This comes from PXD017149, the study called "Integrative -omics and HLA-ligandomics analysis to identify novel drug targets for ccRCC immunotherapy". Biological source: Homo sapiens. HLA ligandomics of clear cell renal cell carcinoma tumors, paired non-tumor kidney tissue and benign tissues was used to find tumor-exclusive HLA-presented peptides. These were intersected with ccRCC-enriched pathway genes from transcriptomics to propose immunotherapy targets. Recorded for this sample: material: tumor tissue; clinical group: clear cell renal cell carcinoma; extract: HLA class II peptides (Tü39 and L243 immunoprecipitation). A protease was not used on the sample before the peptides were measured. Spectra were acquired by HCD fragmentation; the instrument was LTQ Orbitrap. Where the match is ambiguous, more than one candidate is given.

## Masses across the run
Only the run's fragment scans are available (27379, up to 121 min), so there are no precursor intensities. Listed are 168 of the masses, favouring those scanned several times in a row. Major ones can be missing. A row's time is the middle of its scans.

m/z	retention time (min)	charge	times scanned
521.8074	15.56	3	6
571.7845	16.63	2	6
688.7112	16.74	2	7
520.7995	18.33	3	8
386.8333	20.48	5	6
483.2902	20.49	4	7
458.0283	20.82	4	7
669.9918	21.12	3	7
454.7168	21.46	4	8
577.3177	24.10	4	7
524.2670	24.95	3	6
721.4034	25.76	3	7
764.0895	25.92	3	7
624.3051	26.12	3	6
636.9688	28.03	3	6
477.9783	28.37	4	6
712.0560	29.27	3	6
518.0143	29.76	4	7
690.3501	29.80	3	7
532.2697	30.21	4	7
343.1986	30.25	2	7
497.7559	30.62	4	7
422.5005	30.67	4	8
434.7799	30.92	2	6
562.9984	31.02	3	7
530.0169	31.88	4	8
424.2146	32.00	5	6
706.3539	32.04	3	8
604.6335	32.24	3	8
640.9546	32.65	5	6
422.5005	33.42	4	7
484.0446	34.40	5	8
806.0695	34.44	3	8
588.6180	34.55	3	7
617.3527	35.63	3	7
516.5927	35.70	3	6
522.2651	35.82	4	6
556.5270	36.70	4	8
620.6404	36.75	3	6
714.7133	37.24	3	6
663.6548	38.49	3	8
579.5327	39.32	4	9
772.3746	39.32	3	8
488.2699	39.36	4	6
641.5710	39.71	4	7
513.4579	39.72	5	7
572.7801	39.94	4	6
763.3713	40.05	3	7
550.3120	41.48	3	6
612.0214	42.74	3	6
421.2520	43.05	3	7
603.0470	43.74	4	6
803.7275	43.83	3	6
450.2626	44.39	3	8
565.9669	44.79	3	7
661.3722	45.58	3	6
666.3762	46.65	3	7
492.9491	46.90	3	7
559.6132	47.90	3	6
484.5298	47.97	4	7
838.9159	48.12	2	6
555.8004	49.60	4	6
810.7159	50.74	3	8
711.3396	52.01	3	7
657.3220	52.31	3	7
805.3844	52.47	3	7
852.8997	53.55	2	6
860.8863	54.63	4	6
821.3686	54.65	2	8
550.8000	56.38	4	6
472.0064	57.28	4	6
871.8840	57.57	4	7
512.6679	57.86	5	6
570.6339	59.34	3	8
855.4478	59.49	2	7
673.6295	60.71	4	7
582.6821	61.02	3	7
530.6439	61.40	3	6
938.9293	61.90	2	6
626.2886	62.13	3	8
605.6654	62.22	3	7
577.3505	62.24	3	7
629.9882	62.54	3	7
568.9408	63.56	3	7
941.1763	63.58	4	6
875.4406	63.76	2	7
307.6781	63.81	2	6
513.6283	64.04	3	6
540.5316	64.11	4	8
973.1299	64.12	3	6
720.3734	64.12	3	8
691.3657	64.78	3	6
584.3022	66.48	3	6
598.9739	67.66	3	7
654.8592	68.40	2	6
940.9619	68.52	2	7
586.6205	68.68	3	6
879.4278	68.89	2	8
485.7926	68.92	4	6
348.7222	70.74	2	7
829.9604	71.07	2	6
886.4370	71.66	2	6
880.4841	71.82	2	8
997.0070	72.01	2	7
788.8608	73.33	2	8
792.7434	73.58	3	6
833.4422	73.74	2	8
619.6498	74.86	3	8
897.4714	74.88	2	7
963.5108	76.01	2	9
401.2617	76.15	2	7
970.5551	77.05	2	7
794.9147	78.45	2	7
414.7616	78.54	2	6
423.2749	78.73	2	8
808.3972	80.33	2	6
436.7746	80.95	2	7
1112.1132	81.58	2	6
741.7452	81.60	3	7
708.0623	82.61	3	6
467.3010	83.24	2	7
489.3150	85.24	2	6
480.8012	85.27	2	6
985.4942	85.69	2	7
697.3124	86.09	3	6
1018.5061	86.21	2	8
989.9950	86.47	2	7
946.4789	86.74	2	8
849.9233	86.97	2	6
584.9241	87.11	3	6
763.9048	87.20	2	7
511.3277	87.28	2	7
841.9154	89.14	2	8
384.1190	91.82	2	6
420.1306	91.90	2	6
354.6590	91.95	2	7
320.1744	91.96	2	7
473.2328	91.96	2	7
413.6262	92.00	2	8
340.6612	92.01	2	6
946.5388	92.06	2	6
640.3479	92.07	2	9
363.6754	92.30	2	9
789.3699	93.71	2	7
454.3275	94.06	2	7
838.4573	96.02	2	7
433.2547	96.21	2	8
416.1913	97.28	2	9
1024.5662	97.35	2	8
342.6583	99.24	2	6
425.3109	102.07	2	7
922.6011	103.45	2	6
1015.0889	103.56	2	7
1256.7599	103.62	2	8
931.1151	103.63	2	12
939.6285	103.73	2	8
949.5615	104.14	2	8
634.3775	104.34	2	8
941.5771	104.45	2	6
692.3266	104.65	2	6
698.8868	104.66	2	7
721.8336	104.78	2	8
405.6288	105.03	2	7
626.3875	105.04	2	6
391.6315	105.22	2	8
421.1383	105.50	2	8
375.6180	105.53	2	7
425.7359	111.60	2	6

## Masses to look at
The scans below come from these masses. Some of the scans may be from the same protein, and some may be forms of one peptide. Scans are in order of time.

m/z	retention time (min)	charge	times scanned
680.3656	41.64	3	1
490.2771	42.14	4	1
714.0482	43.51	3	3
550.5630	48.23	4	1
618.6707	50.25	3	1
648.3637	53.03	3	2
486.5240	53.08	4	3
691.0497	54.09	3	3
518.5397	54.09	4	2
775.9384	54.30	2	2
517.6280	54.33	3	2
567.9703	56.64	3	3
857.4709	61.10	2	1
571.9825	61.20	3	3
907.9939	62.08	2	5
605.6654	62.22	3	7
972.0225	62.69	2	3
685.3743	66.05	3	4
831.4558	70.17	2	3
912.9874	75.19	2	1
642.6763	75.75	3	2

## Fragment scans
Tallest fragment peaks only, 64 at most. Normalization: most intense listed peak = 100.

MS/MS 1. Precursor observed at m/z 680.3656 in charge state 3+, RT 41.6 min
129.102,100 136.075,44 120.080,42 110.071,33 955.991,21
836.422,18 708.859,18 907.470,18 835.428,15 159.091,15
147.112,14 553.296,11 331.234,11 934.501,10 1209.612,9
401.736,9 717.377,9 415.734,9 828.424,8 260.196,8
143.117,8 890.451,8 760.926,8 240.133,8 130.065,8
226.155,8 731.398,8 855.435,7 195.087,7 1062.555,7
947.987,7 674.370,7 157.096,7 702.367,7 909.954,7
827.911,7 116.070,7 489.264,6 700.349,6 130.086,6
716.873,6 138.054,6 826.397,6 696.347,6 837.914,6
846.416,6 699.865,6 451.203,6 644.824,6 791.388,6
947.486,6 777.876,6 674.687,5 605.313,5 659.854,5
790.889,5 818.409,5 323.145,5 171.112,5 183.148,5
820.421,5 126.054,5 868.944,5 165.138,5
Annotation: immonium H 110.071, immonium F 120.080, y1-H2O+ 129.102, y1-NH3+ 130.086, y1+ 147.112, b2+ 226.155, y2+ 260.196, y3+ 331.234, b7++ 415.734, b8++ 489.264, b9++ 553.296, y10++ 605.313, b11++ 659.854, prec-H2O+++ 674.370, prec-NH3+++ 674.687, internal PPRDHV 702.367, b12++ 716.873, b12++ M+1 717.377, b6+ 731.398, y7-NH3+ 818.409, y7+ 835.428, b14-NH3++ 846.416, b15++ 890.451, y15++ 907.470, y8+ 934.501, y16-NH3++ 947.486, y16-NH3++ M+1 947.987, y16++ 955.991, y9+ 1062.555, y10+ 1209.612
Interpretation: KPPRDHVFQVNNFEALK
Estimated confidence: 0.99
Close rivals: n/a
From: Integrin alpha-M (ITGAM, P11215)

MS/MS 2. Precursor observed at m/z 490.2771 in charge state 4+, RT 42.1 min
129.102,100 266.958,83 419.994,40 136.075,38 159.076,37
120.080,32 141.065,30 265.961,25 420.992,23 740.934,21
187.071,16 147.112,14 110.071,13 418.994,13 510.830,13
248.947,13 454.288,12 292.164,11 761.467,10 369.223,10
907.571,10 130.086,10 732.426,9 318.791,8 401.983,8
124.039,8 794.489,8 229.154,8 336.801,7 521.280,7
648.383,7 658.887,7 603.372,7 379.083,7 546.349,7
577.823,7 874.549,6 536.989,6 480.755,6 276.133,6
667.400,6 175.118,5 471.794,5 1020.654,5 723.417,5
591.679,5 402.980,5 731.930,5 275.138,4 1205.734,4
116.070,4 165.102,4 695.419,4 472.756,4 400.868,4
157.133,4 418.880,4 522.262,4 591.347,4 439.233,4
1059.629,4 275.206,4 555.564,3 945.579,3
Annotation: immonium F 120.080, y1-H2O+ 129.102, y1-NH3+ 130.086, immonium Y 136.075, y1+ 147.112, a2+ 159.076, b2+ 187.071, y2+ 275.206, internal YKF 439.233, y7++ 454.288, y8++ 510.830, y13+++ 536.989, y9++ 546.349, y14+++ 591.347, y14+++ M+1 591.679, y10++ 603.372, y11-NH3++ 658.887, y11++ 667.400, y5+ 695.419, y12-H2O++ 731.930, y12-NH3++ 732.426, y12++ 740.934, y6+ 794.489, y7+ 907.571, y8+ 1020.654, y10+ 1205.734
Interpretation: GEYKFQNALLVRYTKK
Estimated confidence: 0.99
Close rivals: n/a
From: Albumin (ALB, P02768)

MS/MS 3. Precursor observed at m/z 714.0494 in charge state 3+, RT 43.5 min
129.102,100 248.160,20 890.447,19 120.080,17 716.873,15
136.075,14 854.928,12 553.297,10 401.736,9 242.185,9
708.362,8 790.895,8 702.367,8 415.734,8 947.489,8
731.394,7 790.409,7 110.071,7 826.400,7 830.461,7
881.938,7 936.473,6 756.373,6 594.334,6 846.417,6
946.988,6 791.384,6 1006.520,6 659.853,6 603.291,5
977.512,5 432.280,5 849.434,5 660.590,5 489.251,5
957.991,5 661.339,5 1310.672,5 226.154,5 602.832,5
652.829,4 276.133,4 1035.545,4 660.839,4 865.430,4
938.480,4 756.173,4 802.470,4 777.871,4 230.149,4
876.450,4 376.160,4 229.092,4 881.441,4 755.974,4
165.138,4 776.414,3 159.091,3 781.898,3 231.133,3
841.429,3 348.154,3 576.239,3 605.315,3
Relative to scan 1, this peptide measures about 101.05 Da heavier. Recurring here: scan 1's b2+, b6+, b7++, b9++, b11++, b12++ and b15++. Moved by the same mass: scan 1's y1+ to 248.160 (y2+ here), y3+ to 432.280 (y4+ here), y7+ to 936.473 (y8+ here), y8+ to 1035.545 (y9+ here), y10+ to 1310.672 (y11+ here).
Annotation: immonium H 110.071, immonium F 120.080, b2+ 226.154, internal NN 229.092, y2-H2O+ 230.149, y2-NH3+ 231.133, internal LK 242.185, y2+ 248.160, internal FQ 276.133, internal FEA 348.154, internal NNF 376.160, b7++ 415.734, y4+ 432.280, b9++ 553.297, b5+ 594.334, b10++ 602.832, internal PRDHV 605.315, b11++ 659.853, internal PPRDHV 702.367, b12++ 716.873, b6+ 731.394, b13-NH3++ 781.898, b13++ 790.409, a7+ 802.470, b7+ 830.461, b14-NH3++ 846.417, b14++ 854.928, b15-H2O++ 881.441, b15-NH3++ 881.938, b15++ 890.447, y8+ 936.473, b16-NH3++ 938.480, b16++ 946.988, b16++ M+1 947.489, y16++ 957.991, y17++ 1006.520, y9+ 1035.545, y11+ 1310.672
Interpretation: KPPRDHVFQVNNFEALKT
Estimated confidence: 0.99
Close rivals: n/a
From: Integrin alpha-M (ITGAM, P11215)

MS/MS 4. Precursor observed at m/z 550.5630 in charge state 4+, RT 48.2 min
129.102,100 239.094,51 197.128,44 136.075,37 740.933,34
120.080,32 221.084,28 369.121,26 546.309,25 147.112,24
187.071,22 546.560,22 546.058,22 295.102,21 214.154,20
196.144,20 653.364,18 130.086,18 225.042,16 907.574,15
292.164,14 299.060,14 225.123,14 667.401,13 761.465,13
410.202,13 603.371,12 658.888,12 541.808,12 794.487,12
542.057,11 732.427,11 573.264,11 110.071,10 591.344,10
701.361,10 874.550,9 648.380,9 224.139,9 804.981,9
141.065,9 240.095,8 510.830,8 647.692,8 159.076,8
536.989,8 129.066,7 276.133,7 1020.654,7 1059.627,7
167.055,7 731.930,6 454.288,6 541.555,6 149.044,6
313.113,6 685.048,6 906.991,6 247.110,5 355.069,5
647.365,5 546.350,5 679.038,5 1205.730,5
Compared with scan 2, the neutral mass is about 241.14 Da heavier. Shared peaks include scan 2's y8++, y9++, y10+, y10++, y11++, y12++, y13+++ and y14+++.
Annotation: immonium F 120.080, y1-H2O+ 129.102, y1-NH3+ 130.086, immonium Y 136.075, y1+ 147.112, internal GE-CO 159.076, internal GE 187.071, a2+ 214.154, b2-H2O+ 224.139, b2-NH3+ 225.123, internal FQ 276.133, internal YK 292.164, b4-H2O+ 410.202, y7++ 454.288, y8++ 510.830, y13+++ 536.989, prec-H2O++++ 546.058, prec-NH3++++ 546.309, y9++ 546.350, prec-NH3++++ M+1 546.560, b5-H2O+ 573.264, y14+++ 591.344, y10++ 603.371, y16+++ 653.364, y11-NH3++ 658.888, y11++ 667.401, b17+++ 685.048, b6-H2O+ 701.361, y12-H2O++ 731.930, y12-NH3++ 732.427, y12++ 740.933, y6+ 794.487, y13++ 804.981, y7+ 907.574, y8+ 1020.654, y10+ 1205.730
Interpretation: QLGEYKFQNALLVRYTKK
Estimated confidence: 0.99
Close rivals: n/a
From: Albumin (ALB, P02768)

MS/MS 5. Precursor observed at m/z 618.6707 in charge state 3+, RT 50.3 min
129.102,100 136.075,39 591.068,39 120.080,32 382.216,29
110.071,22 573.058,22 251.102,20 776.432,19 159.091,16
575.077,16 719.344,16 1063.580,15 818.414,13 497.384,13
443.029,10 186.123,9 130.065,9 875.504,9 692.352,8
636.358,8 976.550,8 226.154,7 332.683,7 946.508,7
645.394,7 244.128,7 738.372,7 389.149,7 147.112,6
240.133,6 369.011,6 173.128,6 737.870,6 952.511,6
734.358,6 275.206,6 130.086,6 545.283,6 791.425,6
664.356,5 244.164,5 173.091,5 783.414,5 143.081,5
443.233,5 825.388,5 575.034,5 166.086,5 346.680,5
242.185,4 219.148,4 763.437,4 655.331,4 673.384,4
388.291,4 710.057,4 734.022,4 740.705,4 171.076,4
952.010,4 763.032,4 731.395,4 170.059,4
Annotation: immonium F 120.080, y1-H2O+ 129.102, y1-NH3+ 130.086, y1+ 147.112, y2+ 275.206, b5++ 346.680, y3+ 388.291, b4+ 545.283, y5+ 645.394, a5+ 664.356, b5+ 692.352, y6+ 776.432, b6+ 791.425, y7+ 875.504, y8+ 976.550, y9+ 1063.580
Interpretation: RMKEFVSTVMEQLKK
Estimated confidence: 0.99
Close rivals: n/a
From: Integrin alpha-M (ITGAM, P11215)

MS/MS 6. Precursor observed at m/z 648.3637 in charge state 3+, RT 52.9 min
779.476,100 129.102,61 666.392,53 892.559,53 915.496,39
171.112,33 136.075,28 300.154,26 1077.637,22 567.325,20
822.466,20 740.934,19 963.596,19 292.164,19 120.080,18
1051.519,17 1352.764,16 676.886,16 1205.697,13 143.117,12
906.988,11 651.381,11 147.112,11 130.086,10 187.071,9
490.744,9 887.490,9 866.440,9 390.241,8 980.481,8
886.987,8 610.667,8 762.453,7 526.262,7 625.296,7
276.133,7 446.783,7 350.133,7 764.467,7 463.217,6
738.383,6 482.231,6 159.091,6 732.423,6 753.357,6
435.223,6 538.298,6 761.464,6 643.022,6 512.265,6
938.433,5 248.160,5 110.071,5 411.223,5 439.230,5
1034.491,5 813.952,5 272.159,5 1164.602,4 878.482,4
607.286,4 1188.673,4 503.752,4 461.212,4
Annotation: immonium F 120.080, y1-H2O+ 129.102, y1-NH3+ 130.086, immonium Y 136.075, a2+ 143.117, y1+ 147.112, b2+ 171.112, internal GE 187.071, y2+ 248.160, a3+ 272.159, internal FQ 276.133, internal YK 292.164, b3+ 300.154, internal GEY 350.133, y6++ 390.241, y3+ 411.223, a4+ 435.223, internal YKF 439.230, y7++ 446.783, internal FQNA 461.212, b4+ 463.217, b8-NH3++ 482.231, b8++ 490.744, b9++ 526.262, y4+ 567.325, y15+++ 610.667, y5+ 666.392, y11++ 676.886, y12-NH3++ 732.423, b6+ 738.383, y12++ 740.934, y6-H2O+ 761.464, y6-NH3+ 762.453, y6+ 779.476, y13-NH3++ 813.952, y13++ 822.466, b7+ 866.440, y14++ 886.987, y14++ M+1 887.490, y7+ 892.559, y15-NH3++ 906.988, y15++ 915.496, y8+ 963.596, b8+ 980.481, b9-NH3+ 1034.491, b9+ 1051.519, y9+ 1077.637, b10+ 1164.602, y10-NH3+ 1188.673, y10+ 1205.697, y11+ 1352.764
Interpretation: LGEYKFQNALLVRYTK
Estimated confidence: 0.99
Close rivals: n/a
From: Albumin (ALB, P02768)

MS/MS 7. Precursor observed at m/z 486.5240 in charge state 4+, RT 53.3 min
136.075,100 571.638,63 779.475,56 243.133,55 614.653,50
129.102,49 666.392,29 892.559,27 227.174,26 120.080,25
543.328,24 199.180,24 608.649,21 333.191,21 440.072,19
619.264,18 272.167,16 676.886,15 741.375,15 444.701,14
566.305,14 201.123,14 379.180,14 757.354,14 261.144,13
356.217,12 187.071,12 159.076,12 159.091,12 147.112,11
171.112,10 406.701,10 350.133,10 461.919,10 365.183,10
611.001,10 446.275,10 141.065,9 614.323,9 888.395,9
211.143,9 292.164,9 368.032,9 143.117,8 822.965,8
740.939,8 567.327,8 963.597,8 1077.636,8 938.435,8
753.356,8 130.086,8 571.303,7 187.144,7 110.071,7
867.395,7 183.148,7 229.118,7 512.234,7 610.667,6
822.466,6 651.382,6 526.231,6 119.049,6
Same neutral mass as scan 6, at another charge and at about the same time. Recurring here: that scan's y6+, y7+, y8+, y9+, y11++, y12++, y13++ and y15+++.
Annotation: immonium F 120.080, y1-H2O+ 129.102, y1-NH3+ 130.086, immonium Y 136.075, a2+ 143.117, y1+ 147.112, b2+ 171.112, internal GEY 350.133, y4+ 567.327, y15+++ 610.667, y15+++ M+1 611.001, y5+ 666.392, y11++ 676.886, y12++ 740.939, y6+ 779.475, y13++ 822.466, y13++ M+1 822.965, y7+ 892.559, y8+ 963.597, y9+ 1077.636
Interpretation: LGEYKFQNALLVRYTK
Estimated confidence: 0.99
Close rivals: n/a
From: Albumin (ALB, P02768)

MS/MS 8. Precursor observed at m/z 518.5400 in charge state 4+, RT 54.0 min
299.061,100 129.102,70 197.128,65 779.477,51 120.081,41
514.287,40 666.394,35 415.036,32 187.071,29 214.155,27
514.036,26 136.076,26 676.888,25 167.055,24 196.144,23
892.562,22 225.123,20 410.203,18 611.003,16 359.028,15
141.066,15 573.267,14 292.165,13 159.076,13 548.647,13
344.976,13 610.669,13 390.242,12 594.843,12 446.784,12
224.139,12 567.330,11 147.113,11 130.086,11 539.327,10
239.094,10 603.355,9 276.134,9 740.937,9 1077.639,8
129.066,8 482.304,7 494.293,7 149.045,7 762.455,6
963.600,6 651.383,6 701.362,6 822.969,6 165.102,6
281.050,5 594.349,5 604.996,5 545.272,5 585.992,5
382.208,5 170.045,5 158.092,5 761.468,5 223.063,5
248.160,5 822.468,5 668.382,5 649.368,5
Compared with scan 6, the neutral mass is about 128.06 Da heavier. The peaks in common include scan 6's y7+, y7++, y8+, y9+, y11++, y12++, y13++ and y15+++.
Annotation: immonium F 120.081, y1-H2O+ 129.102, y1-NH3+ 130.086, immonium Y 136.076, y1+ 147.113, internal GE-CO 159.076, internal GE 187.071, a2+ 214.155, b2-H2O+ 224.139, b2-NH3+ 225.123, y2+ 248.160, internal FQ 276.134, internal YK 292.165, y6++ 390.242, b4-H2O+ 410.203, y7++ 446.784, y8++ 482.304, y12+++ 494.293, prec-H2O++++ 514.036, prec-NH3++++ 514.287, y9++ 539.327, y13+++ 548.647, y4+ 567.330, b5-H2O+ 573.267, y10-H2O++ 594.349, y10-NH3++ 594.843, y10++ 603.355, y15+++ 610.669, y15+++ M+1 611.003, y5-NH3+ 649.368, y5+ 666.394, y11++ 676.888, b6-H2O+ 701.362, y12++ 740.937, y6-H2O+ 761.468, y6-NH3+ 762.455, y6+ 779.477, y13++ 822.468, y13++ M+1 822.969, y7+ 892.562, y8+ 963.600, y9+ 1077.639
Interpretation: QLGEYKFQNALLVRYTK
Estimated confidence: 0.99
Close rivals: n/a
From: Albumin (ALB, P02768)

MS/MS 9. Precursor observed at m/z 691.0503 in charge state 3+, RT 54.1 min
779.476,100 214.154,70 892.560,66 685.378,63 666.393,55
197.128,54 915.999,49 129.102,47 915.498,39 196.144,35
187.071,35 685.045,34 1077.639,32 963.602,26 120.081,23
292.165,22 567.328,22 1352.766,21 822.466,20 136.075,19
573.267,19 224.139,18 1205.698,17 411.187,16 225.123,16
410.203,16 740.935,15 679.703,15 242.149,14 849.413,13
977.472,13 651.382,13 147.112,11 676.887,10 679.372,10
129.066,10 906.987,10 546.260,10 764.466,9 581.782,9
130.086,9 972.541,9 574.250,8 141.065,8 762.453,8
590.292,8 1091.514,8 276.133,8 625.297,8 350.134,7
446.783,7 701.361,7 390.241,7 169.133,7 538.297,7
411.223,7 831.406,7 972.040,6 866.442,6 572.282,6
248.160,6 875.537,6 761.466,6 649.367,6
Same neutral mass as scan 8, at another charge and at about the same time. Recurring here: scan 8's y6++, y7+, y7++, y8+, y9+, y11++, y12++ and y13++.
Annotation: immonium F 120.081, y1-H2O+ 129.102, y1-NH3+ 130.086, immonium Y 136.075, y1+ 147.112, internal GE 187.071, a2+ 214.154, b2-H2O+ 224.139, b2-NH3+ 225.123, b2+ 242.149, y2+ 248.160, internal FQ 276.133, internal YK 292.165, internal GEY 350.134, y6++ 390.241, b4-H2O+ 410.203, b4-NH3+ 411.187, y3+ 411.223, y7++ 446.783, b9-NH3++ 546.260, y4+ 567.328, b5-H2O+ 573.267, b5-NH3+ 574.250, b10-NH3++ 581.782, b10++ 590.292, y5-NH3+ 649.367, y5+ 666.393, y11++ 676.887, prec-H2O+++ 685.045, prec-NH3+++ 685.378, b6-H2O+ 701.361, y12++ 740.935, y6-H2O+ 761.466, y6-NH3+ 762.453, y6+ 779.476, y13++ 822.466, b7-NH3+ 849.413, b7+ 866.442, y7-NH3+ 875.537, y7+ 892.560, y15-NH3++ 906.987, y15++ 915.498, y15++ M+1 915.999, y8+ 963.602, y16++ 972.040, y16++ M+1 972.541, b8-NH3+ 977.472, y9+ 1077.639, b9-NH3+ 1091.514, y10+ 1205.698, y11+ 1352.766
Interpretation: QLGEYKFQNALLVRYTK
Estimated confidence: 0.99
Close rivals: n/a
From: Albumin (ALB, P02768)

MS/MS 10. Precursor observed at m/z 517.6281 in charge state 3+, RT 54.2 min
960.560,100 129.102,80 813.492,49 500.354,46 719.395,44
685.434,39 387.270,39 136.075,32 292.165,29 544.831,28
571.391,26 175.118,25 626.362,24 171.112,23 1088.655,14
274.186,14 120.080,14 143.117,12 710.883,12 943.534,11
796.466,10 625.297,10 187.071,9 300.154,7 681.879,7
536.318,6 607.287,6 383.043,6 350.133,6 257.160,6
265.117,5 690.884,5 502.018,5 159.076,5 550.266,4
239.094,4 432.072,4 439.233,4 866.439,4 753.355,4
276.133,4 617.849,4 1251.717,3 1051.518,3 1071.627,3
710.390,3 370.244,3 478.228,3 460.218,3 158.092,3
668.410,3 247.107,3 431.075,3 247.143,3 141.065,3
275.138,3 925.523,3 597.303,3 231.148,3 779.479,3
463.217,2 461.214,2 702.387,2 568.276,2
Relative to scan 7, the neutral mass is about 392.20 Da lighter. Recurring here: scan 7's b2+. Moved by the same mass: that scan's y4+ to 175.118 (y1+ here), y5+ to 274.186 (y2+ here), y6+ to 387.270 (y3+ here), y7+ to 500.354 (y4+ here), y8+ to 571.391 (y5+ here).
Annotation: immonium F 120.080, immonium Y 136.075, a2+ 143.117, y1-NH3+ 158.092, internal GE-CO 159.076, b2+ 171.112, y1+ 175.118, internal GE 187.071, y2-NH3+ 257.160, y2+ 274.186, internal FQ 276.133, internal YK 292.165, b3+ 300.154, internal GEY 350.133, y3-NH3+ 370.244, y3+ 387.270, internal YKF 439.233, internal FQNA 461.214, b4+ 463.217, internal GEYK 478.228, y4+ 500.354, y9-NH3++ 536.318, y9++ 544.831, internal EYKF 568.276, y5+ 571.391, y10-NH3++ 617.849, y10++ 626.362, y6-NH3+ 668.410, y11-H2O++ 681.879, y6+ 685.434, y11++ 690.884, y12-H2O++ 710.390, y12-NH3++ 710.883, y12++ 719.395, y7-NH3+ 796.466, y7+ 813.492, b7+ 866.439, y8-NH3+ 943.534, y8+ 960.560, b9+ 1051.518, y9-NH3+ 1071.627, y9+ 1088.655, y10+ 1251.717
Interpretation: LGEYKFQNALLVR
Estimated confidence: 0.99
Close rivals: n/a
From: Albumin (ALB, P02768)

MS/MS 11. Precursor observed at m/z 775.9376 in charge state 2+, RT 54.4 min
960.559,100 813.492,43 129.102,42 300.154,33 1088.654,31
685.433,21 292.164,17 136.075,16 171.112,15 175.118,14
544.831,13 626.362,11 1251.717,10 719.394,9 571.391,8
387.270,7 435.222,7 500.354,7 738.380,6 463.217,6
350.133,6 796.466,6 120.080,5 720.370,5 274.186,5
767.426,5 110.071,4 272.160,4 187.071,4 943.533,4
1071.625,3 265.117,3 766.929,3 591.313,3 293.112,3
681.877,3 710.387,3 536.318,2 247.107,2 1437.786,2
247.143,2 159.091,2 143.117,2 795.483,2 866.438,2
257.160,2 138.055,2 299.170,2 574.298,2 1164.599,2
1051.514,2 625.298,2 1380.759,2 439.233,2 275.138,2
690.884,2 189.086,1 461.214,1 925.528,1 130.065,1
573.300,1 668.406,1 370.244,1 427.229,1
Same neutral mass as scan 10, at another charge and at about the same time. The peaks in common include scan 10's y7+, y8+, y9+, y9++, y10+, y10++, y11++ and y12++.
Annotation: immonium F 120.080, immonium Y 136.075, a2+ 143.117, b2+ 171.112, y1+ 175.118, internal GE 187.071, y2-NH3+ 257.160, internal EY-CO 265.117, a3+ 272.160, y2+ 274.186, internal YK 292.164, internal EY 293.112, internal NAL 299.170, b3+ 300.154, internal GEY 350.133, y3-NH3+ 370.244, y3+ 387.270, internal QNAL 427.229, a4+ 435.222, internal YKF 439.233, internal FQNA 461.214, b4+ 463.217, y4+ 500.354, y9-NH3++ 536.318, y9++ 544.831, y5+ 571.391, b5-H2O+ 573.300, b5+ 591.313, y10++ 626.362, y6-NH3+ 668.406, y11-H2O++ 681.877, y6+ 685.433, y11++ 690.884, y12-H2O++ 710.387, y12++ 719.394, b6-H2O+ 720.370, b6+ 738.380, prec-H2O++ 766.929, prec-NH3++ 767.426, y7-NH3+ 796.466, y7+ 813.492, b7+ 866.438, y8-NH3+ 943.533, y8+ 960.559, b9+ 1051.514, y9-NH3+ 1071.625, y9+ 1088.654, b10+ 1164.599, y10+ 1251.717, y11+ 1380.759, y12+ 1437.786
Interpretation: LGEYKFQNALLVR
Estimated confidence: 0.99
Close rivals: n/a
From: Albumin (ALB, P02768)

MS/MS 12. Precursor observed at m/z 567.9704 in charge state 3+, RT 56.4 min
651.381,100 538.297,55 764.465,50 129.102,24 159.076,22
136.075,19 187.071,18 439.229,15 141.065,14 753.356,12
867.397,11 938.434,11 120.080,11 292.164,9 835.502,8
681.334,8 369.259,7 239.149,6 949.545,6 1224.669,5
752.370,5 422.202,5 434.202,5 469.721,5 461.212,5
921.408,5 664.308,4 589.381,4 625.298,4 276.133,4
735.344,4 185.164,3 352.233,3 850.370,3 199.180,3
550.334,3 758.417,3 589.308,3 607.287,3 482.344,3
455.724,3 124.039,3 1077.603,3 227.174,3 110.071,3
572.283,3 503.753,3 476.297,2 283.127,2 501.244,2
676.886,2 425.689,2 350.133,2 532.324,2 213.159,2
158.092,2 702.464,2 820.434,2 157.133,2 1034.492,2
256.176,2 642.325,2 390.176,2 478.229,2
Against scan 2, the neutral mass is about 256.19 Da lighter. Shared peaks include that scan's b2+. Moved by the same mass: that scan's y5+ to 439.229 (y3+ here), y6+ to 538.297 (y4+ here), y7+ to 651.381 (y5+ here), y8+ to 764.465 (y6+ here), y10+ to 949.545 (y8+ here).
Annotation: immonium F 120.080, immonium Y 136.075, a2+ 159.076, internal LV-CO 185.164, b2+ 187.071, internal LL-CO 199.180, internal LV 213.159, internal LL 227.174, internal VR 256.176, internal FQ 276.133, y2+ 283.127, internal YK 292.164, b3+ 350.133, internal LVR 369.259, internal FQN 390.176, y3-NH3+ 422.202, b7-NH3++ 425.689, b7++ 434.202, y3+ 439.229, b8-NH3++ 461.212, b8++ 469.721, b4+ 478.229, internal LLVR 482.344, internal LVRY 532.324, y4+ 538.297, b5-H2O+ 607.287, b5+ 625.298, y5+ 651.381, y11++ 676.886, b6-H2O+ 735.344, b6+ 753.356, y12++ 758.417, y6+ 764.465, y7+ 835.502, b7-NH3+ 850.370, b7+ 867.397, b8-NH3+ 921.408, b8+ 938.434, y8+ 949.545, b9-NH3+ 1034.492, y9+ 1077.603, y10+ 1224.669
Interpretation: GEYKFQNALLVRYT
Estimated confidence: 0.99
Close rivals: n/a
From: Albumin (ALB, P02768)

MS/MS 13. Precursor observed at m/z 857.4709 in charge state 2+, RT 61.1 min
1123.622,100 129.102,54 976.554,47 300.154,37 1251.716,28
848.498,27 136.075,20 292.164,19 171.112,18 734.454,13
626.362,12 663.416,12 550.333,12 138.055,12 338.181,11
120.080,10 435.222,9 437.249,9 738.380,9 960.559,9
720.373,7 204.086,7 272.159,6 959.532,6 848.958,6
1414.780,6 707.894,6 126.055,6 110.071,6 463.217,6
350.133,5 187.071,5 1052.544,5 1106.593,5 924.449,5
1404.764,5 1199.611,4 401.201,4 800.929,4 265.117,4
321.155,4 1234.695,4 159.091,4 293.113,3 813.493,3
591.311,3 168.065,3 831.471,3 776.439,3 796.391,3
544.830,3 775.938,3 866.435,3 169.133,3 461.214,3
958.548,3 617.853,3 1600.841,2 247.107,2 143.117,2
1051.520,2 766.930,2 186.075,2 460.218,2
Compared with scan 10, this peptide measures about 163.06 Da heavier. Recurring here: that scan's b2+, b3+, b4+, b7+ and b9+. Shifted by that mass: that scan's y1+ to 338.181 (y2+ here), y2+ to 437.249 (y3+ here), y3+ to 550.333 (y4+ here), y4+ to 663.416 (y5+ here), y5+ to 734.454 (y6+ here).
Annotation: immonium F 120.080, immonium Y 136.075, a2+ 143.117, b2+ 171.112, internal GE 187.071, internal EY-CO 265.117, a3+ 272.159, internal YK 292.164, internal EY 293.113, b3+ 300.154, y2-NH3+ 321.155, y2+ 338.181, internal GEY 350.133, a4+ 435.222, y3+ 437.249, internal FQNA 461.214, b4+ 463.217, y4+ 550.333, b5+ 591.311, y10-NH3++ 617.853, y10++ 626.362, y5+ 663.416, y11++ 707.894, b6-H2O+ 720.373, y6+ 734.454, b6+ 738.380, b13++ 766.930, y13++ 800.929, y7-NH3+ 831.471, y7+ 848.498, prec-NH3++ 848.958, b7+ 866.435, y8-NH3+ 959.532, y8+ 976.554, b9+ 1051.520, y9-NH3+ 1106.593, y9+ 1123.622, y10-NH3+ 1234.695, y10+ 1251.716, y11+ 1414.780, y13+ 1600.841
Interpretation: LGEYKFQNALLVRY
Estimated confidence: 0.99
Close rivals: n/a
From: Albumin (ALB, P02768)

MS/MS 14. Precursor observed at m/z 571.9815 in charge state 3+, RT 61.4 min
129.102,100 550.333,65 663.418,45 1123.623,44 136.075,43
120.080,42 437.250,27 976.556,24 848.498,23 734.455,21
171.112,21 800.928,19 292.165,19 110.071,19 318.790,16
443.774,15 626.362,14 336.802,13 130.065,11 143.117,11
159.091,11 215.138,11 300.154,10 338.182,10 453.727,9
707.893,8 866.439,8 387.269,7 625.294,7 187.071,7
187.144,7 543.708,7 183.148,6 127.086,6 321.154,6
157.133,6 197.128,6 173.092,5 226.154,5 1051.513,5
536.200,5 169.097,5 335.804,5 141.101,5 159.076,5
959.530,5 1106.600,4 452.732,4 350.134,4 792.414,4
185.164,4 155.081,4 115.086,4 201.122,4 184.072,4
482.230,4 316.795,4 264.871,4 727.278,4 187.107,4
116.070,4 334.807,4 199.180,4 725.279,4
Same neutral mass as scan 13, at another charge and at about the same time. Recurring here: that scan's y5+, y6+, y7+, y8+, y9+, y10++, y11++ and y13++.
Annotation: immonium F 120.080, immonium Y 136.075, a2+ 143.117, internal GE-CO 159.076, b2+ 171.112, internal GE 187.071, internal YK 292.165, b3+ 300.154, y2-NH3+ 321.154, y2+ 338.182, internal GEY 350.134, y3+ 437.250, b8-NH3++ 482.230, y4+ 550.333, y10++ 626.362, y5+ 663.418, y11++ 707.893, y6+ 734.455, y13-NH3++ 792.414, y13++ 800.928, y7+ 848.498, b7+ 866.439, y8-NH3+ 959.530, y8+ 976.556, b9+ 1051.513, y9-NH3+ 1106.600, y9+ 1123.623
Interpretation: LGEYKFQNALLVRY
Estimated confidence: 0.99
Close rivals: n/a
From: Albumin (ALB, P02768)

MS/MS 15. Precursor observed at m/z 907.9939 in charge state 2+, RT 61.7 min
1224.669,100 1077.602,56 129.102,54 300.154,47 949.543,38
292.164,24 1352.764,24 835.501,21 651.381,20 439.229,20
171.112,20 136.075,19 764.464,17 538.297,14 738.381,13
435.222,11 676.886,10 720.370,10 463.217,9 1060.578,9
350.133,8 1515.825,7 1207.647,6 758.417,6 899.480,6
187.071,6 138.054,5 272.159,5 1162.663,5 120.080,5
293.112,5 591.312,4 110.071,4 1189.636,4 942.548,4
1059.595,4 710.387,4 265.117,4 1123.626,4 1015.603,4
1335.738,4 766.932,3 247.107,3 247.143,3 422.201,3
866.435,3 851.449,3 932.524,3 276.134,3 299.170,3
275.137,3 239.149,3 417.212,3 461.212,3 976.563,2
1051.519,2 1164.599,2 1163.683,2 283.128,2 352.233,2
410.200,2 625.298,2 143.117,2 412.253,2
Compared with scan 13, this peptide measures about 101.05 Da heavier. Recurring here: that scan's b2+, b3+, b4+, b5+, b6+, b7+, b9+ and b13++. Moved by the same mass: that scan's y2+ to 439.229 (y3+ here), y3+ to 538.297 (y4+ here), y4+ to 651.381 (y5+ here), y5+ to 764.464 (y6+ here), y6+ to 835.501 (y7+ here).
Annotation: immonium F 120.080, immonium Y 136.075, a2+ 143.117, b2+ 171.112, internal GE 187.071, y2-H2O+ 265.117, a3+ 272.159, internal FQ 276.134, y2+ 283.128, internal YK 292.164, internal EY 293.112, internal NAL 299.170, b3+ 300.154, internal GEY 350.133, internal NALL 412.253, y3-NH3+ 422.201, a4+ 435.222, y3+ 439.229, internal FQNA 461.212, b4+ 463.217, y4+ 538.297, b5+ 591.312, y5+ 651.381, y11++ 676.886, a6+ 710.387, b6-H2O+ 720.370, b6+ 738.381, y12++ 758.417, y6+ 764.464, b13++ 766.932, y7+ 835.501, y14++ 851.449, b7+ 866.435, prec-NH3++ 899.480, y8-NH3+ 932.524, y8+ 949.543, b9+ 1051.519, y9-H2O+ 1059.595, y9-NH3+ 1060.578, y9+ 1077.602, b10+ 1164.599, y10-NH3+ 1207.647, y10+ 1224.669, y11-NH3+ 1335.738, y11+ 1352.764, y12+ 1515.825
Interpretation: LGEYKFQNALLVRYT
Estimated confidence: 0.99
Close rivals: n/a
From: Albumin (ALB, P02768)

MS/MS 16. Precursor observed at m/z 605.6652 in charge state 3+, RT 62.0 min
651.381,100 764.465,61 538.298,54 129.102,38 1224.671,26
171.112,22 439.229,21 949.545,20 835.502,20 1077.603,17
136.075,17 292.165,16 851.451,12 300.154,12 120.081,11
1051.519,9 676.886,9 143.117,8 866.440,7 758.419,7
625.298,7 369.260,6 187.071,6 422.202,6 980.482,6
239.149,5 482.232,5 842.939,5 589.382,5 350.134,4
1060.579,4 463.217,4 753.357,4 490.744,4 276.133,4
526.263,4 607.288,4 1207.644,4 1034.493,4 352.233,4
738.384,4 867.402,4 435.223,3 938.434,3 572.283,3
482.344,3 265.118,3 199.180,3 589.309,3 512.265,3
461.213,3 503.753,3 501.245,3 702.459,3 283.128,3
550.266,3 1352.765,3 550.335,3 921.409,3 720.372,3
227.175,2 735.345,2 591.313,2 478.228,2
Same neutral mass as scan 15, at another charge and at about the same time. Shared peaks include that scan's y7+, y8+, y9+, y10+, y11+, y11++, y12++ and y14++.
Annotation: immonium F 120.081, immonium Y 136.075, a2+ 143.117, b2+ 171.112, internal GE 187.071, internal LL-CO 199.180, internal LL 227.175, y2-H2O+ 265.118, internal FQ 276.133, y2+ 283.128, internal YK 292.165, b3+ 300.154, internal GEY 350.134, internal LVR 369.260, y3-NH3+ 422.202, a4+ 435.223, y3+ 439.229, internal FQNA 461.213, b4+ 463.217, internal GEYK 478.228, b8-NH3++ 482.232, internal LLVR 482.344, b8++ 490.744, b9++ 526.263, y4+ 538.298, b5+ 591.313, y5+ 651.381, y11++ 676.886, b6-H2O+ 720.372, b6+ 738.384, y12++ 758.419, y6+ 764.465, y7+ 835.502, y14-NH3++ 842.939, y14++ 851.451, b7+ 866.440, y8+ 949.545, b8+ 980.482, b9-NH3+ 1034.493, b9+ 1051.519, y9-NH3+ 1060.579, y9+ 1077.603, y10-NH3+ 1207.644, y10+ 1224.671, y11+ 1352.765
Interpretation: LGEYKFQNALLVRYT
Estimated confidence: 0.99
Close rivals: n/a
From: Albumin (ALB, P02768)

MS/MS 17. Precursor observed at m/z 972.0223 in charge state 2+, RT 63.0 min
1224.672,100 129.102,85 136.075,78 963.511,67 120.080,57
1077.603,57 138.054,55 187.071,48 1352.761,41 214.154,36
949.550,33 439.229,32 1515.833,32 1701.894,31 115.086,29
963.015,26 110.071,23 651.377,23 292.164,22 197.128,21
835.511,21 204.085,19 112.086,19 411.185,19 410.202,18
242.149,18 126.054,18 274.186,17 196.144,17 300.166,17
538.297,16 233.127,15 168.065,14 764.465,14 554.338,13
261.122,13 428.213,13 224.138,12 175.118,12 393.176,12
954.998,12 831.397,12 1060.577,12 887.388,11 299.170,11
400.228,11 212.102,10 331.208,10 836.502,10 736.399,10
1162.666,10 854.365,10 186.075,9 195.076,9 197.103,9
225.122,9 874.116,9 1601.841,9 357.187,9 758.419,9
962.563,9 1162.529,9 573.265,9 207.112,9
Relative to scan 16, this peptide measures about 128.06 Da heavier. The peaks in common include scan 16's y4+, y5+, y6+, y8+, y9+, y10+, y11+ and y12++. Moved by the same mass: scan 16's b2+ to 299.170 (b3+ here), b3+ to 428.213 (b4+ here).
Annotation: immonium R-NH3 112.086, immonium F 120.080, immonium Y 136.075, internal GE 187.071, a2+ 214.154, b2-H2O+ 224.138, b2-NH3+ 225.122, b2+ 242.149, internal YK 292.164, b3+ 299.170, b4-H2O+ 410.202, b4-NH3+ 411.185, b4+ 428.213, y3+ 439.229, y4+ 538.297, b5-H2O+ 573.265, y5+ 651.377, y12++ 758.419, y6+ 764.465, y8+ 949.550, prec-H2O++ 963.015, prec-NH3++ 963.511, y9-NH3+ 1060.577, y9+ 1077.603, y10+ 1224.672, y11+ 1352.761, y12+ 1515.833, y14+ 1701.894
Interpretation: QLGEYKFQNALLVRYT
Estimated confidence: 0.99
Close rivals: n/a
From: Albumin (ALB, P02768)

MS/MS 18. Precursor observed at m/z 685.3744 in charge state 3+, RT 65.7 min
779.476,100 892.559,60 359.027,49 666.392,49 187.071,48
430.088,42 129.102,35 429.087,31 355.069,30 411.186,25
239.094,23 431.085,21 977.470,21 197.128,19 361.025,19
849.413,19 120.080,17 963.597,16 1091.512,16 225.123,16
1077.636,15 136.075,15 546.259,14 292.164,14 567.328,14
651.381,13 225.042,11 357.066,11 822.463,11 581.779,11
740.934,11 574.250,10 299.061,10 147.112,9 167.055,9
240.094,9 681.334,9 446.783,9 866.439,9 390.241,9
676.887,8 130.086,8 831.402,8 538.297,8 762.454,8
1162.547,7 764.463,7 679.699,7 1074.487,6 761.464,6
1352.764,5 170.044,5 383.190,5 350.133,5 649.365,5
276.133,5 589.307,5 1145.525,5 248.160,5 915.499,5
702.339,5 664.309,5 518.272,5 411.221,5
Against scan 9, the neutral mass is about 17.03 Da lighter. The peaks in common include that scan's y7+, y7++, y8+, y9+, y11+, y11++, y12++ and y15++. Moved by the same mass, divided by the ion's charge: that scan's b2+ to 225.123, b7+ to 849.413, b10++ to 581.779.
Annotation: immonium F 120.080, y1-H2O+ 129.102, y1-NH3+ 130.086, immonium Y 136.075, y1+ 147.112, internal GE 187.071, a2+ 197.128, b2+ 225.123, y2+ 248.160, internal FQ 276.133, internal YK 292.164, internal GEY 350.133, a4+ 383.190, y6++ 390.241, b4+ 411.186, y3+ 411.221, y7++ 446.783, internal KFQN 518.272, b9++ 546.259, y4+ 567.328, b5+ 574.250, b10++ 581.779, y5-NH3+ 649.365, y5+ 666.392, y11++ 676.887, prec-NH3+++ 679.699, b6+ 702.339, y12++ 740.934, y6-H2O+ 761.464, y6-NH3+ 762.454, y6+ 779.476, b7-H2O+ 831.402, b7+ 849.413, y7+ 892.559, y15++ 915.499, y8+ 963.597, b8+ 977.470, b9-NH3+ 1074.487, y9+ 1077.636, b9+ 1091.512, b10-NH3+ 1145.525, b10+ 1162.547, y11+ 1352.764
Interpretation: (pyro)-QLGEYKFQNALLVRYTK
Estimated confidence: 0.99
Close rivals: n/a
From: Albumin (ALB, P02768)

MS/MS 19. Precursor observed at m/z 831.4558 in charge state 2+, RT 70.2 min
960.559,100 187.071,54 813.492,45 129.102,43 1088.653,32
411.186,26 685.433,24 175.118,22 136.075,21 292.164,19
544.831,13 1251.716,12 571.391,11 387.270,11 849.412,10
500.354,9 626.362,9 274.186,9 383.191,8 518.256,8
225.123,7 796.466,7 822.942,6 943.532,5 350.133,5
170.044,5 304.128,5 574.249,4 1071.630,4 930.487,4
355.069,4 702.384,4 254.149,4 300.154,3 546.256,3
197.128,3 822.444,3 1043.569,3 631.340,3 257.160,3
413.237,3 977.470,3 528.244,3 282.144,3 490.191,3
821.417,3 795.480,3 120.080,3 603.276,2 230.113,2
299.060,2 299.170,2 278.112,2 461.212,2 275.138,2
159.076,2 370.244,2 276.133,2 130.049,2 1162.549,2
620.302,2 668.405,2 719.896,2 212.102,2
Relative to scan 18, the neutral mass is about 392.20 Da lighter. Recurring here: that scan's b2+, b4+, b5+, b7+, b8+, b9++ and b10+. Shifted by that mass: scan 18's y4+ to 175.118 (y1+ here), y5+ to 274.186 (y2+ here), y6+ to 387.270 (y3+ here), y7+ to 500.354 (y4+ here), y8+ to 571.391 (y5+ here).
Annotation: immonium F 120.080, immonium Y 136.075, internal GE-CO 159.076, y1+ 175.118, internal GE 187.071, a2+ 197.128, b2+ 225.123, a3+ 254.149, y2-NH3+ 257.160, y2+ 274.186, internal FQ 276.133, b3+ 282.144, internal YK 292.164, internal NAL 299.170, internal LGE 300.154, internal GEY 350.133, y3-NH3+ 370.244, a4+ 383.191, y3+ 387.270, b4+ 411.186, internal FQNA 461.212, y4+ 500.354, y9++ 544.831, b9++ 546.256, y5+ 571.391, b5+ 574.249, y10++ 626.362, y6-NH3+ 668.405, y6+ 685.433, y7-NH3+ 796.466, y7+ 813.492, a7+ 821.417, prec-H2O++ 822.444, prec-NH3++ 822.942, b7+ 849.412, y8-NH3+ 943.532, y8+ 960.559, b8+ 977.470, y9-NH3+ 1071.630, y9+ 1088.653, b10+ 1162.549, y10+ 1251.716
Interpretation: (pyro)-QLGEYKFQNALLVR
Estimated confidence: 0.99
Close rivals: n/a
From: Albumin (ALB, P02768)

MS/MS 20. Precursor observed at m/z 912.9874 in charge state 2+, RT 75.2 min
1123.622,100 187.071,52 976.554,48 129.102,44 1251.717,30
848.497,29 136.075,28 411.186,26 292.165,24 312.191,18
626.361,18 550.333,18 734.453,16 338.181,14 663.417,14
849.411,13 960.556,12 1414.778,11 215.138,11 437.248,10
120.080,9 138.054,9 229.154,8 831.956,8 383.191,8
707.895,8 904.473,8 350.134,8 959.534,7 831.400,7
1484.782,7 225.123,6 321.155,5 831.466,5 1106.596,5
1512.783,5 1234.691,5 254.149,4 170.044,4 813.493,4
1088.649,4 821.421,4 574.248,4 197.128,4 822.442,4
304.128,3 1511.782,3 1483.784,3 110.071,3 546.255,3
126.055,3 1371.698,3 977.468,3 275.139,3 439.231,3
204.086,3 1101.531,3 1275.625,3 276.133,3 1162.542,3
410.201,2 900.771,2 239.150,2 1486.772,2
Relative to scan 19, this peptide measures about 163.06 Da heavier. Recurring here: that scan's b2+, b4+, b5+, b7+, b8+, b9++ and b10+. Moved by the same mass: scan 19's y1+ to 338.181 (y2+ here), y2+ to 437.248 (y3+ here), y3+ to 550.333 (y4+ here), y4+ to 663.417 (y5+ here), y5+ to 734.453 (y6+ here).
Annotation: immonium F 120.080, immonium Y 136.075, internal GE 187.071, a2+ 197.128, b2+ 225.123, a3+ 254.149, internal FQ 276.133, internal YK 292.165, y2-NH3+ 321.155, y2+ 338.181, internal GEY 350.134, a4+ 383.191, b4+ 411.186, y3+ 437.248, internal YKF 439.231, b9++ 546.255, y4+ 550.333, b5+ 574.248, y10++ 626.361, y5+ 663.417, y11++ 707.895, y6+ 734.453, a7+ 821.421, b14++ 822.442, b7-H2O+ 831.400, y7-NH3+ 831.466, y7+ 848.497, b7+ 849.411, prec-NH3++ 904.473, y8-NH3+ 959.534, y8+ 976.554, b8+ 977.468, y9-NH3+ 1106.596, y9+ 1123.622, b10+ 1162.542, y10-NH3+ 1234.691, y10+ 1251.717, b11+ 1275.625, b12-NH3+ 1371.698, y11+ 1414.778
Interpretation: (pyro)-QLGEYKFQNALLVRY
Estimated confidence: 0.99
Close rivals: n/a
From: Albumin (ALB, P02768)

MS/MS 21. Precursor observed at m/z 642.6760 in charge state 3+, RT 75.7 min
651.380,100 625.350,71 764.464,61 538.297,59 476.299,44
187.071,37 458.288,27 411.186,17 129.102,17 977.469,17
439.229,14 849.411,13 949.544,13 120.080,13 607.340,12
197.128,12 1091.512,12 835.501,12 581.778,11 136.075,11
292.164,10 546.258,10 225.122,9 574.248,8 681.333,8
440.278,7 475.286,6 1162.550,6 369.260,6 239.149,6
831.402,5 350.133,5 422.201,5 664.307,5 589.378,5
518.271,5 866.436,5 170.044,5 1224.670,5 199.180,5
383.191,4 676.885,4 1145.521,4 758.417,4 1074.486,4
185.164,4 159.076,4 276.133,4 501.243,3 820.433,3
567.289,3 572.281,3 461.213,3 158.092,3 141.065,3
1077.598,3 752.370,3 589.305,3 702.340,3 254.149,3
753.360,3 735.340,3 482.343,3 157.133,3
Relative to scan 17, the neutral mass is about 17.02 Da lighter. The peaks in common include that scan's y3+, y4+, y5+, y6+, y8+, y9+, y10+ and y12++. Moved by the same mass: scan 17's b2+ to 225.122, b4+ to 411.186.
Annotation: immonium F 120.080, immonium Y 136.075, internal GE-CO 159.076, internal GE 187.071, a2+ 197.128, b2+ 225.122, a3+ 254.149, internal FQ 276.133, internal YK 292.164, internal GEY 350.133, internal LVR 369.260, a4+ 383.191, b4+ 411.186, y3-NH3+ 422.201, y3+ 439.229, internal FQNA 461.213, internal LLVR 482.343, internal KFQN 518.271, y4+ 538.297, b9++ 546.258, internal YKFQ 567.289, b5+ 574.248, b10++ 581.778, y5+ 651.380, y11++ 676.885, b6+ 702.340, y12++ 758.417, y6+ 764.464, b7-H2O+ 831.402, y7+ 835.501, b7+ 849.411, y8+ 949.544, b8+ 977.469, b9-NH3+ 1074.486, y9+ 1077.598, b9+ 1091.512, b10-NH3+ 1145.521, b10+ 1162.550, y10+ 1224.670
Interpretation: (pyro)-QLGEYKFQNALLVRYT
Estimated confidence: 0.99
Close rivals: n/a
From: Albumin (ALB, P02768)

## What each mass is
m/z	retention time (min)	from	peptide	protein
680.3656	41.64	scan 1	KPPRDHVFQVNNFEALK	ITGAM
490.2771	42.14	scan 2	GEYKFQNALLVRYTKK	ALB
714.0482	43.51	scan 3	KPPRDHVFQVNNFEALKT	ITGAM
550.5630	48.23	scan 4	QLGEYKFQNALLVRYTKK	ALB
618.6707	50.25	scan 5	RMKEFVSTVMEQLKK	ITGAM
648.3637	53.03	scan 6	LGEYKFQNALLVRYTK	ALB
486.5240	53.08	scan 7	LGEYKFQNALLVRYTK	ALB
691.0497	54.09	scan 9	QLGEYKFQNALLVRYTK	ALB
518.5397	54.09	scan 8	QLGEYKFQNALLVRYTK	ALB
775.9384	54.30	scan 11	LGEYKFQNALLVR	ALB
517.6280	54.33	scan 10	LGEYKFQNALLVR	ALB
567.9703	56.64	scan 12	GEYKFQNALLVRYT	ALB
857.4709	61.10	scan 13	LGEYKFQNALLVRY	ALB
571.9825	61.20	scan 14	LGEYKFQNALLVRY	ALB
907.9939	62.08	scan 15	LGEYKFQNALLVRYT	ALB
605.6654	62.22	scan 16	LGEYKFQNALLVRYT	ALB
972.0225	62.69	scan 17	QLGEYKFQNALLVRYT	ALB
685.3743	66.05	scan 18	(pyro)-QLGEYKFQNALLVRYTK	ALB
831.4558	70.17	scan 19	(pyro)-QLGEYKFQNALLVR	ALB
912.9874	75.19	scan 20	(pyro)-QLGEYKFQNALLVRY	ALB
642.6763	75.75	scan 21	(pyro)-QLGEYKFQNALLVRYT	ALB

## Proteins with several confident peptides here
- Scans 1, 3 and 5: 3 peptides of Integrin alpha-M (ITGAM, P11215). These scans cover residues 168-182 and 306-323 of its 1152 residues.
- Scans 2, 4, 6, 7, 8, 9, 10, 11, 12, 13, 14, 15, 16, 17, 18, 19, 20 and 21: 11 peptides of Albumin (ALB, P02768). These scans cover residues 421-438 of its 609 residues.